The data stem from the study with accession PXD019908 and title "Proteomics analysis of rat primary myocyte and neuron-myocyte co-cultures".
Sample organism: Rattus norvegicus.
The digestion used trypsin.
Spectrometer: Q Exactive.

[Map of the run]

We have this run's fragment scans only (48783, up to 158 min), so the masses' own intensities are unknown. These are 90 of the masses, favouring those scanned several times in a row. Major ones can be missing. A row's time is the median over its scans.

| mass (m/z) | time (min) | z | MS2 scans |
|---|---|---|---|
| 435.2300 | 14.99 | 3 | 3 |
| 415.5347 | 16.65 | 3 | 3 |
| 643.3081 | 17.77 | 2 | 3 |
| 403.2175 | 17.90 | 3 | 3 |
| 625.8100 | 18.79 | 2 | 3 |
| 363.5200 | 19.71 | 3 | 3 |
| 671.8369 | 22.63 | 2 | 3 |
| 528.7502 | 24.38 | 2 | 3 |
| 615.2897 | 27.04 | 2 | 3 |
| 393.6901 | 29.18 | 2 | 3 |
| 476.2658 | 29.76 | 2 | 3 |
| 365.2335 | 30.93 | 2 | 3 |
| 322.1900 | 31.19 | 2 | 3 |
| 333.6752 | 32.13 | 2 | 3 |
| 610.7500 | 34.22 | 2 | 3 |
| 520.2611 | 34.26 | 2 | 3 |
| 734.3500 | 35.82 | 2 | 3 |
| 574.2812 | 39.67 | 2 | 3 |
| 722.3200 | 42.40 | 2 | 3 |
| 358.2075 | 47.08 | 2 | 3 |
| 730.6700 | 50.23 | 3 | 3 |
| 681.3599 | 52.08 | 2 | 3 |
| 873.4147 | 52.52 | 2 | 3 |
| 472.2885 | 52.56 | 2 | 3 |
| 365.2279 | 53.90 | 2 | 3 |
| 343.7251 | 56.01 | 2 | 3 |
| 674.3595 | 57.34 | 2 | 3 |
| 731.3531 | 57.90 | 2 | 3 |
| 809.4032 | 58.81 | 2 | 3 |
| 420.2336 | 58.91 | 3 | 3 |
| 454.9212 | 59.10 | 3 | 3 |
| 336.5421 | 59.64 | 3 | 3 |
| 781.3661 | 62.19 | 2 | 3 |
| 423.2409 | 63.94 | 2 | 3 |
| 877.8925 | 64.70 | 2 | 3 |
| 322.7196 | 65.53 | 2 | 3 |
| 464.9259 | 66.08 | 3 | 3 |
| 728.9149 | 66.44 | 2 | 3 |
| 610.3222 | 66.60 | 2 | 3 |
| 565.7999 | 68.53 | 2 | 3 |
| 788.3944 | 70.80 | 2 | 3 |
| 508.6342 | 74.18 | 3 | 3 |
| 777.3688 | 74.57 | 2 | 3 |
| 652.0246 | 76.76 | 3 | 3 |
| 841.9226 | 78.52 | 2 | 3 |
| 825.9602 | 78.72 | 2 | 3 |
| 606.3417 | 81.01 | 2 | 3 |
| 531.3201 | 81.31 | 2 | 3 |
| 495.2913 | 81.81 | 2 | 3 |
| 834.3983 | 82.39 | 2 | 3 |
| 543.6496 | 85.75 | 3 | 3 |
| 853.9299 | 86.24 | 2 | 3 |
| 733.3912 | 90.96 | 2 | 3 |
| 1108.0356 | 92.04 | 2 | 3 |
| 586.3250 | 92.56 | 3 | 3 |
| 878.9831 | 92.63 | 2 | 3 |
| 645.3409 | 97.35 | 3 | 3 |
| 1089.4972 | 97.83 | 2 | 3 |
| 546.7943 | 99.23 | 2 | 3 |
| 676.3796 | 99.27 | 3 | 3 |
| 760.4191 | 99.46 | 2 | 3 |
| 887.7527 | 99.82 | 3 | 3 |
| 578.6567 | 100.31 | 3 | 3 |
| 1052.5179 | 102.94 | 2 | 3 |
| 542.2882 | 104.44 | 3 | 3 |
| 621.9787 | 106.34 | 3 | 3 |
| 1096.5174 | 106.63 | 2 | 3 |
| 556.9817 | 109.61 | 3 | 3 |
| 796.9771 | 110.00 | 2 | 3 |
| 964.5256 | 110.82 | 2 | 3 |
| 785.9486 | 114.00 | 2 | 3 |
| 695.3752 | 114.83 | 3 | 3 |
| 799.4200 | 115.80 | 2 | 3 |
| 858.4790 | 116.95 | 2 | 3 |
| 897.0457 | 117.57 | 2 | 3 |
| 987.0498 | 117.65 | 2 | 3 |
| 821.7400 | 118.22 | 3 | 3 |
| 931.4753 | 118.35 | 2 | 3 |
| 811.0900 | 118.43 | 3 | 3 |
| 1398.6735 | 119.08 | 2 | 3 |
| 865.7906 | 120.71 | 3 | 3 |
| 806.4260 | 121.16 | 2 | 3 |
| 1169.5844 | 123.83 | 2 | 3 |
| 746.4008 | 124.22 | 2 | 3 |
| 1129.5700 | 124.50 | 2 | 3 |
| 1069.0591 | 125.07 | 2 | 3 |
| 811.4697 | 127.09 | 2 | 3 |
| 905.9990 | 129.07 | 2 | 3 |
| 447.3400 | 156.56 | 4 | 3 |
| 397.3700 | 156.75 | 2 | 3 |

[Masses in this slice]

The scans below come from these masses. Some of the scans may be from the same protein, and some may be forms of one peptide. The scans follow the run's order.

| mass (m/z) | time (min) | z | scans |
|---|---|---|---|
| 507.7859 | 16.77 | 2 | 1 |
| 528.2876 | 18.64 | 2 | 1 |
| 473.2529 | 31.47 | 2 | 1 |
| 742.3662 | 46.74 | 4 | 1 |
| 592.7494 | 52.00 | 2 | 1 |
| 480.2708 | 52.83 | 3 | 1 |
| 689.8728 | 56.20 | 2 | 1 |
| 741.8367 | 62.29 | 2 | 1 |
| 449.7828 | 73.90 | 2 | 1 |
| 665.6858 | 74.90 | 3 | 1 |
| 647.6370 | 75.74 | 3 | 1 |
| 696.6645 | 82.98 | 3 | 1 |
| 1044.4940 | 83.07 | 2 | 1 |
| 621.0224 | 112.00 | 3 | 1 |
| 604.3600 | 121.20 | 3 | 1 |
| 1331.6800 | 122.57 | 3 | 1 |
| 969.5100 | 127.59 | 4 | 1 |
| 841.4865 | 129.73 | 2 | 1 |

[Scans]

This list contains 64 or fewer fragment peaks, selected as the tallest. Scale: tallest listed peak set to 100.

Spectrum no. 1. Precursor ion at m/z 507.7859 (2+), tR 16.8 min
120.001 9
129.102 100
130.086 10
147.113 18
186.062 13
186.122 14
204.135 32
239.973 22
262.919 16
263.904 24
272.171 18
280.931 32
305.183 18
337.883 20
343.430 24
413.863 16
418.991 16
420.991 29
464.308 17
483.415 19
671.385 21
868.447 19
Peptide matches: {"KRPGAEATGK": "70%"}
Explained peaks:
- y1-H2O, 129.102
- y1-NH3, 130.086
- y1, 147.113
- y2-H2O, 186.122
- y2, 204.135
- y3, 305.183
- b9, 868.447

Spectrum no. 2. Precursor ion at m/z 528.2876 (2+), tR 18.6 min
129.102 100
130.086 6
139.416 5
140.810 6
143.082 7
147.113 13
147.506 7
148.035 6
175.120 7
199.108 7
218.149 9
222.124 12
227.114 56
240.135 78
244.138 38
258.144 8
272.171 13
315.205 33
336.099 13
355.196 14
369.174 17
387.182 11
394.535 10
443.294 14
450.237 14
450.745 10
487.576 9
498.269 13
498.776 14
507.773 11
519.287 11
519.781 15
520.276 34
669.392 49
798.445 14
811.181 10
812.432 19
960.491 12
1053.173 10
Peptide matches: {"EKEPEKPAK": "99%"}
Explained peaks:
- y1-H2O, 129.102
- y1-NH3, 130.086
- y1, 147.113
- y2, 218.149
- b2-H2O, 240.135
- b2, 258.144
- y3, 315.205
- internal KEP, 355.196
- b3-H2O, 369.174
- b3, 387.182
- y4, 443.294
- precursor-H2O++, 519.287
- precursor-NH3++, 519.781
- y6, 669.392
- y7, 798.445

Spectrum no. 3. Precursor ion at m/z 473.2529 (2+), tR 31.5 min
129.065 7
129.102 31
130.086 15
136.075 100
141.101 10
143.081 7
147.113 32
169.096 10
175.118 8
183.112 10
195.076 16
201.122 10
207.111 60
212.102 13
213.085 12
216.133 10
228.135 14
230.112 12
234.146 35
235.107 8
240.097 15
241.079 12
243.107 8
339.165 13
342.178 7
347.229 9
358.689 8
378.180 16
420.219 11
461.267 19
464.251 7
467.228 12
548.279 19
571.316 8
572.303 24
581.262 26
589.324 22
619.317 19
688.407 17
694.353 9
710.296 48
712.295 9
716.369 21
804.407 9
Peptide matches: {"QEVQNLSK": "99%"}
Explained peaks:
- y1-H2O, 129.102
- y1-NH3, 130.086
- y1, 147.113
- y2-H2O, 216.133
- a2, 230.112
- y2, 234.146
- b2-H2O, 240.097
- b2-NH3, 241.079
- b3-H2O, 339.165
- internal VQN, 342.178
- y3, 347.229
- y4, 461.267
- precursor-H2O++, 464.251
- b4-H2O, 467.228
- y5-H2O, 571.316
- y5-NH3, 572.303
- b5-H2O, 581.262
- y5, 589.324
- y6, 688.407
- b6-H2O, 694.353

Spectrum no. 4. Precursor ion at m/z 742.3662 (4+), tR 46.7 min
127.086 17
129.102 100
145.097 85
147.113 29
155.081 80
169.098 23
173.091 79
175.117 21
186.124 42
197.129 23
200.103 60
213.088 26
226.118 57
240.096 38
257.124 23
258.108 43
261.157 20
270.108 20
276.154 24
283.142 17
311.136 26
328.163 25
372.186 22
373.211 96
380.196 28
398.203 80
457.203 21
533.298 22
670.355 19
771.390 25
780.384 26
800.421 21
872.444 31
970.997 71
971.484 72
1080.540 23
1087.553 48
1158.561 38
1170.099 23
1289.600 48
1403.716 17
Peptide matches: {"ATAQQEPDGKPASSPVIMASQTTHKEEK": "90%"}
Explained peaks:
- y1-H2O, 129.102
- a2, 145.097
- y1, 147.113
- b2-H2O, 155.081
- internal PA, 169.098
- b2, 173.091
- internal GK, 186.124
- internal PV, 197.129
- internal AQ, 200.103
- internal PD, 213.088
- b3-H2O, 226.118
- internal QE-H2O, 240.096
- internal QQ, 257.124
- internal QE, 258.108
- internal PDG, 270.108
- y2, 276.154
- b4, 372.186
- internal PDGK, 398.203
- internal AQQE, 457.203
- y4, 533.298
- y5, 670.355
- y6, 771.390
- y7, 872.444
- y18++, 970.997
- y9, 1087.553
- y10, 1158.561
- y11, 1289.600

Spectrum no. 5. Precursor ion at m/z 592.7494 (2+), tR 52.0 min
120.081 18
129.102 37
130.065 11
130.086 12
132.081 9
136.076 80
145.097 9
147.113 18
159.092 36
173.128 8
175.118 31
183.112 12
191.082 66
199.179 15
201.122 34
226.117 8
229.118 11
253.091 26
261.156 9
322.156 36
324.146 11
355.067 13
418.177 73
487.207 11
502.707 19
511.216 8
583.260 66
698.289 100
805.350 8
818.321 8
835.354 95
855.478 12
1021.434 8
Peptide matches: {"YWHDTC[+57.0215]FR": "99%"}
Explained peaks:
- imm F, 120.081
- imm Y, 136.076
- imm W, 159.092
- y1, 175.118
- internal HD, 253.091
- a2, 322.156
- internal WH, 324.146
- y6++, 418.177
- b3, 487.207
- y7-NH3++, 502.707
- y7++, 511.216
- y4, 583.260
- y5, 698.289
- y6-NH3, 818.321
- y6, 835.354
- y7, 1021.434

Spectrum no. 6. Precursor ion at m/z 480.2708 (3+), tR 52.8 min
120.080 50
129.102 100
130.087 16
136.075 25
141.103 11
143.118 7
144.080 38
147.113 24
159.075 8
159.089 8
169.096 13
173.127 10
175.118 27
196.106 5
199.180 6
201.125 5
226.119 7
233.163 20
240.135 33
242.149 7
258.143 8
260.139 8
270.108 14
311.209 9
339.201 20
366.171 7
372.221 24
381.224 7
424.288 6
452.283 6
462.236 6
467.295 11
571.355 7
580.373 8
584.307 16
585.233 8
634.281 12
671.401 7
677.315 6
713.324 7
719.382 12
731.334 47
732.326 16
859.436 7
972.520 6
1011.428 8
Peptide matches: {"KPAAVLKPGDWEK": "99%"}
Explained peaks:
- y1-H2O, 129.102
- y1-NH3, 130.087
- y1, 147.113
- imm W, 159.089
- internal PAA, 240.135
- internal AAV, 242.149
- y2-H2O, 258.143
- internal PGD, 270.108
- internal PAAV, 339.201
- y6++, 366.171
- internal PAAVL, 452.283
- y3, 462.236
- b5, 467.295
- b6, 580.373
- internal PGDWE, 585.233
- y5, 634.281
- y6-H2O, 713.324
- y6, 731.334
- y7, 859.436
- y8, 972.520

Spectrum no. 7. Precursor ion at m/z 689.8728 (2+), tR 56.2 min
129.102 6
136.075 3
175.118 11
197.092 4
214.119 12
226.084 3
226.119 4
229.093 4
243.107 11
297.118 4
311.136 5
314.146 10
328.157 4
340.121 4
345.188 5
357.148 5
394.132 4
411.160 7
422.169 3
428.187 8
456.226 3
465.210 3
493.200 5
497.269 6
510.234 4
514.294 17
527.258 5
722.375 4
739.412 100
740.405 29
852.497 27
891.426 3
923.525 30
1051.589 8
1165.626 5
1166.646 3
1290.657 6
Peptide matches: {"RGESLPVLHGGEK": "40%", "AAGGAGAAALVAEPPR": "25%"}
Explained peaks under the best match:
- y1-H2O, 129.102
- y5-NH3, 510.234
- y5, 527.258
- b7-NH3, 722.375
- b7, 739.412
- b8, 852.497
- y11, 1165.626

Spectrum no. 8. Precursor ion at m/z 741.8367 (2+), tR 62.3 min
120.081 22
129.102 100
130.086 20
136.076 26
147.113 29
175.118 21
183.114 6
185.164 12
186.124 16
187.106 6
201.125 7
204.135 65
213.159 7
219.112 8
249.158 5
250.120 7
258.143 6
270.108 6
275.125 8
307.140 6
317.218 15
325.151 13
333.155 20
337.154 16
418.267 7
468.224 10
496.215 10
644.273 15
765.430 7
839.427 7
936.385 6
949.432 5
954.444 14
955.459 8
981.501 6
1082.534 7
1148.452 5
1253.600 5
Peptide matches: {"[-17.0265]-QASMKDYEETIGK": "90%"}
Explained peaks:
- y1-H2O, 129.102
- y1-NH3, 130.086
- imm Y, 136.076
- y1, 147.113
- y2-H2O, 186.124
- y2-NH3, 187.106
- y2, 204.135
- b3, 270.108
- y3, 317.218
- y4, 418.267
- b6, 644.273
- y7, 839.427
- b8, 936.385
- y8, 954.444
- y9, 1082.534
- b10-H2O, 1148.452

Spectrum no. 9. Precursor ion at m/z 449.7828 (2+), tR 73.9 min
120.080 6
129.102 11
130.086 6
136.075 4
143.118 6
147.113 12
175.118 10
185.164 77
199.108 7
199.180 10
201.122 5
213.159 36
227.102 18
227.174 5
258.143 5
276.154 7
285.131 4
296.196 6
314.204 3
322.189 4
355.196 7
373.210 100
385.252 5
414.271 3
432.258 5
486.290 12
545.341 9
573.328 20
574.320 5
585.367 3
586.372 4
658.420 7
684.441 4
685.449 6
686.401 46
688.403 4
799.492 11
Peptide matches: {"VLLSLPEK": "99%"}
Explained peaks:
- y1-H2O, 129.102
- y1-NH3, 130.086
- y1, 147.113
- a2, 185.164
- internal PE-CO, 199.108
- internal LL-CO, 199.180
- internal LS, 201.122
- b2, 213.159
- internal PE, 227.102
- internal LL, 227.174
- y2-H2O, 258.143
- y2, 276.154
- internal LLS-H2O, 296.196
- internal LLS, 314.204
- y3-H2O, 355.196
- y3, 373.210
- y4, 486.290
- y5, 573.328
- y6, 686.401
- y7, 799.492

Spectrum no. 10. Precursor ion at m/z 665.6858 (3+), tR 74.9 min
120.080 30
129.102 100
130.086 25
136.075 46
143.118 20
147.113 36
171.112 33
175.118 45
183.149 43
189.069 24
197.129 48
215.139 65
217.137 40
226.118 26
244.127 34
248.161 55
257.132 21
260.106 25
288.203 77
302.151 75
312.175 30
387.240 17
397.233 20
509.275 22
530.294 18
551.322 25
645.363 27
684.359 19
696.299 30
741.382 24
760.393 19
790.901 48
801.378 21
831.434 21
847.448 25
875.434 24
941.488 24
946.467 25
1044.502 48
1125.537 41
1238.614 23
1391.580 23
Peptide matches: {"LGMIVDKIDTDKDGFVTK": "99%"}
Explained peaks:
- imm F, 120.080
- y1-H2O, 129.102
- y1-NH3, 130.086
- a2, 143.118
- y1, 147.113
- b2, 171.112
- y2, 248.161
- b3, 302.151
- b4-H2O, 397.233
- y5, 551.322
- y13++, 741.382
- y14++, 790.901
- y15++, 847.448
- y17++, 941.488
- y10, 1125.537
- y11, 1238.614

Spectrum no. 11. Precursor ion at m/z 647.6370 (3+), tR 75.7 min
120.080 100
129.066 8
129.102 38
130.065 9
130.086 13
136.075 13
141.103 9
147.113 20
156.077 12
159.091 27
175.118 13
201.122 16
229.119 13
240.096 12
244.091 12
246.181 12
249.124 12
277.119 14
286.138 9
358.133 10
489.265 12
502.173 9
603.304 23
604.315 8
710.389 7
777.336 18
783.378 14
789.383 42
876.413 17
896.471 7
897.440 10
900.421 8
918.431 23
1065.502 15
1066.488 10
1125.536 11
Peptide matches: {"FKNEEEVFEWNNEVK": "99%"}
Explained peaks:
- imm F, 120.080
- y1-H2O, 129.102
- y1-NH3, 130.086
- y1, 147.113
- imm W, 159.091
- internal EV-CO, 201.122
- internal EV, 229.119
- internal NE, 244.091
- y2, 246.181
- internal FE-CO, 249.124
- internal FE, 277.119
- internal NNE, 358.133
- y4, 489.265
- y5, 603.304
- b6, 777.336
- y6, 789.383
- b7, 876.413
- y7-H2O, 900.421
- y7, 918.431
- y8, 1065.502

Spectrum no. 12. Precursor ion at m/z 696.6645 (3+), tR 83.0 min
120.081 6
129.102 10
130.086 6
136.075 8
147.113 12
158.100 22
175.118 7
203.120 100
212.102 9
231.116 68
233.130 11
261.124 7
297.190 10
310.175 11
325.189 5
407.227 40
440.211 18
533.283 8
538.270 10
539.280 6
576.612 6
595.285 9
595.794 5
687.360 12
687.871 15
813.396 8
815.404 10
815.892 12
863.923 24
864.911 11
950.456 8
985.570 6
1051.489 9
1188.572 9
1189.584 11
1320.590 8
Peptide matches: {"MVMPGGIDVHTHFQMPYK": "99%"}
Explained peaks:
- imm F, 120.081
- y1-H2O, 129.102
- y1-NH3, 130.086
- imm Y, 136.075
- y1, 147.113
- a2, 203.120
- internal PGG, 212.102
- b2, 231.116
- y4-NH3++, 261.124
- y2, 310.175
- internal PGGI, 325.189
- y3, 407.227
- internal PGGID, 440.211
- y4, 538.270
- internal PGGIDV, 539.280
- y6, 813.396
- y14++, 815.404
- y15++, 863.923
- y7, 950.456
- y9, 1188.572
- y9 13C, 1189.584

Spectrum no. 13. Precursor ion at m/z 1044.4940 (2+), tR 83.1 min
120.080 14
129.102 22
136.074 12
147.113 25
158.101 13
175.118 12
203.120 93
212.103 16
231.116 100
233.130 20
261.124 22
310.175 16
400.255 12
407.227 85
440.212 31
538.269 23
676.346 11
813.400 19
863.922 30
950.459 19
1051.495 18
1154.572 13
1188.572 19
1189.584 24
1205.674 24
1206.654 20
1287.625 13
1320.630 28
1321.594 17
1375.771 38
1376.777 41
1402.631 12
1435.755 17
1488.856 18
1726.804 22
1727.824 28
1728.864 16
Same neutral mass as scan 12, in a different charge state and at about the same time. The peaks in common include that scan's y1, y2, y3, y4, y6, y7, y9 and y15++.
Peptide matches: {"MVMPGGIDVHTHFQMPYK": "99%"}
Explained peaks:
- imm F, 120.080
- y1-H2O, 129.102
- imm Y, 136.074
- y1, 147.113
- a2, 203.120
- internal PGG, 212.103
- b2, 231.116
- internal PY-CO, 233.130
- internal PY, 261.124
- y2, 310.175
- y3, 407.227
- internal PGGID, 440.212
- y4, 538.269
- y6, 813.400
- y15++, 863.922
- y7, 950.459
- y8, 1051.495
- y9, 1188.572
- y9 13C, 1189.584
- y10, 1287.625
- y11, 1402.631

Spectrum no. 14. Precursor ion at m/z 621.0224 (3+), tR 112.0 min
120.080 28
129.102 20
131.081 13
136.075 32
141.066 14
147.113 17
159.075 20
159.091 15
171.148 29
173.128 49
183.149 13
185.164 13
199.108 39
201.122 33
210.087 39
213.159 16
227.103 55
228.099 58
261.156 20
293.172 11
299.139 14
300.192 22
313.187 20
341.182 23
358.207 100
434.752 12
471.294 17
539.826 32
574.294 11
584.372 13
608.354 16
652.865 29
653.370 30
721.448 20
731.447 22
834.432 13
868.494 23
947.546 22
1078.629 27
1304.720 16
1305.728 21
Peptide matches: {"GTSIVVPEPLHFLLPGGK": "99%"}
Explained peaks:
- imm F, 120.080
- y1-H2O, 129.102
- y3++, 131.081
- b2-H2O, 141.066
- y1, 147.113
- b2, 159.075
- internal SI-CO, 173.128
- internal IV-CO, 185.164
- internal PE-CO, 199.108
- internal SI, 201.122
- internal IV, 213.159
- internal PE, 227.103
- b3-H2O, 228.099
- y3, 261.156
- internal SIV, 300.192
- b4-H2O, 341.182
- y4, 358.207
- y8++, 434.752
- y5, 471.294
- y10++, 539.826
- internal PEPLH, 574.294
- y6, 584.372
- internal PLHFL, 608.354
- y12++, 652.865
- y12++ 13C, 653.370
- y7, 731.447
- y8, 868.494
- y10, 1078.629
- y12, 1304.720
- y12 13C, 1305.728

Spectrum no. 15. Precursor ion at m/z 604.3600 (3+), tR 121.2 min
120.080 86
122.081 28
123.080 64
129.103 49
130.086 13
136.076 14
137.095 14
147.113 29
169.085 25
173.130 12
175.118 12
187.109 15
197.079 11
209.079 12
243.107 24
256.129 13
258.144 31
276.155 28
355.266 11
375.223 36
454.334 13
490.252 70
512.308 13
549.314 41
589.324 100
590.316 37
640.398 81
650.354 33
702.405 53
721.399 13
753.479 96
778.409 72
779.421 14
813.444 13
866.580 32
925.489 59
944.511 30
Peptide matches: {"KLLVDAILNQLVDVEK at M+1": "99%"}
Explained peaks:
- y1-H2O, 129.103
- y1-NH3, 130.086
- y1, 147.113
- internal NQ, 243.107
- y2-H2O, 258.144
- y2, 276.155
- b3, 355.266
- y3, 375.223
- b4, 454.334
- y4, 490.252
- y5, 589.324
- b6, 640.398
- y6, 702.405
- b7, 753.479
- y7-NH3, 813.444
- b8, 866.580
- y8, 944.511

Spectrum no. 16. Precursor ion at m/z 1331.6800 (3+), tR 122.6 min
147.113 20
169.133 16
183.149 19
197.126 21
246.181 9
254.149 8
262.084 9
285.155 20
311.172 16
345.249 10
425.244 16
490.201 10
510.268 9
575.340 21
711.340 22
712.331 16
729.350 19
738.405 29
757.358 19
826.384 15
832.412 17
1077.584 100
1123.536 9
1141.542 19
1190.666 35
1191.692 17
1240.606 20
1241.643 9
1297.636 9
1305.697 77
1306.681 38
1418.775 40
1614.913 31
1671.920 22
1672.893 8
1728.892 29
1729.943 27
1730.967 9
Peptide matches: none found

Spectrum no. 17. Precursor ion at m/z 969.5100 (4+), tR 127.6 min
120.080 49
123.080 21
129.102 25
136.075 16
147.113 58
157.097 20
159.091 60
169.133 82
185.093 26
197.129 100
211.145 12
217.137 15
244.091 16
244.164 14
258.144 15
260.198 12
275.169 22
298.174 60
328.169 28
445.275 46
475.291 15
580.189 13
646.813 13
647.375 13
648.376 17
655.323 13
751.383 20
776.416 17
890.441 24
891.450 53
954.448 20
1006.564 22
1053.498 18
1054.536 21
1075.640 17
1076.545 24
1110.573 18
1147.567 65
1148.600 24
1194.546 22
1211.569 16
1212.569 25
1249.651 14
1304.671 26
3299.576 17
Peptide matches: {"ELANHFQNVGTPVMIGGGVLAHTILGVAWNETTGQIK at M+2": "85%"}
Explained peaks:
- imm F, 120.080
- y1-H2O, 129.102
- y1, 147.113
- imm W, 159.091
- internal VGT, 258.144
- y2, 260.198
- internal TPV, 298.174
- internal PVM, 328.169
- y4, 445.275
- y6, 647.375
- y6 13C, 648.376
- y7, 776.416
- y8, 890.441
- y8 13C, 891.450
- b8, 954.448
- b9, 1053.498
- y9, 1076.545
- y10, 1147.567
- b11-NH3, 1194.546
- b11, 1211.569
- b11 13C, 1212.569

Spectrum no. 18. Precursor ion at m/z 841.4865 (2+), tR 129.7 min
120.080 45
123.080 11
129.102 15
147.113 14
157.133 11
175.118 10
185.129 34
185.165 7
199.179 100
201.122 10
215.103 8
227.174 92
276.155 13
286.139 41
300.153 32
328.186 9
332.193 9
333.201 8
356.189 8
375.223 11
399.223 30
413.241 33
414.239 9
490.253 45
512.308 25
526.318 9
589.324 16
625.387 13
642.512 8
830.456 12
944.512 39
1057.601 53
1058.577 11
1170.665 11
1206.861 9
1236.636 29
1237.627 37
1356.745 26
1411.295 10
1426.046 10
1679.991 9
Peptide matches: {"LLVDAILNQLVDVEK": "99%"}
Explained peaks:
- y1-H2O, 129.102
- y1, 147.113
- internal AI-CO, 157.133
- internal AI, 185.129
- a2, 199.179
- internal VD, 215.103
- b2, 227.174
- y2, 276.155
- internal VDA, 286.139
- internal DAI, 300.153
- internal LVD, 328.186
- y3, 375.223
- internal LVDA, 399.223
- internal DAIL, 413.241
- y4, 490.253
- b5, 512.308
- y5, 589.324
- b6, 625.387
- y7, 830.456
- y8, 944.512
- y9, 1057.601
- y10, 1170.665
- y12, 1356.745

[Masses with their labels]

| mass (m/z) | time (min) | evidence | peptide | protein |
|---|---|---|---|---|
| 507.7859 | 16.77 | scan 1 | KRPGAEATGK (uncertain) | Ephb4, if the peptide is right |
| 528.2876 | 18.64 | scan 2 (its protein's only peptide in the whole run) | EKEPEKPAK | Smap1 (rests on one peptide) |
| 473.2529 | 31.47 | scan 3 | QEVQNLSK | Dpysl3 |
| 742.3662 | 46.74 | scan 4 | ATAQQEPDGKPASSPVIMASQTTHKEEK | Copb2 |
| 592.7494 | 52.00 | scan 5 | YWHDTC[+57.0215]FR | Fhl1 |
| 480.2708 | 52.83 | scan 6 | KPAAVLKPGDWEK | Xrn2 |
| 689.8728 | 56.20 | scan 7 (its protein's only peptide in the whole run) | RGESLPVLHGGEK (only a guess) | Acer1, if the peptide is right (rests on one peptide) |
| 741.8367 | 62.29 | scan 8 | [-17.0265]-QASMKDYEETIGK | Aldh7a1 |
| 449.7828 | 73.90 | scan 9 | VLLSLPEK | Ccar2 |
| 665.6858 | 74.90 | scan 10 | LGMIVDKIDTDKDGFVTK | Calu |
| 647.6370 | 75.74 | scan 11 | FKNEEEVFEWNNEVK | Aldh7a1 |
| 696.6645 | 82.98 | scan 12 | MVMPGGIDVHTHFQMPYK | Dpysl3 |
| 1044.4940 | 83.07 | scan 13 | MVMPGGIDVHTHFQMPYK | Dpysl3 |
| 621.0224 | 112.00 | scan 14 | GTSIVVPEPLHFLLPGGK | Ufsp2 |
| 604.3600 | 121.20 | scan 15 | KLLVDAILNQLVDVEK at M+1 | Ufsp2 |
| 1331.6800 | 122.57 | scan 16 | unknown | - |
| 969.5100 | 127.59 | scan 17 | ELANHFQNVGTPVMIGGGVLAHTILGVAWNETTGQIK at M+2 | Ufsp2 |
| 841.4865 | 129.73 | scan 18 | LLVDAILNQLVDVEK | Ufsp2 |

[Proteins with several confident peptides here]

- Scans 3, 12 and 13: 2 peptides of Dihydropyrimidinase-related protein 3 (Dpysl3, Q62952). These scans cover residues 64-81 and 150-157 of its 570 residues.
- Scans 8 and 11: 2 peptides of Alpha-aminoadipic semialdehyde dehydrogenase (Aldh7a1, Q64057). These scans cover residues 82-94 and 438-452 of its 539 residues.
- Scans 14, 15, 17 and 18: 4 peptides of Ufm1-specific protease 2 (Ufsp2, Q5XIB4). These scans cover residues 159-174, 182-199 and 377-413 of its 461 residues.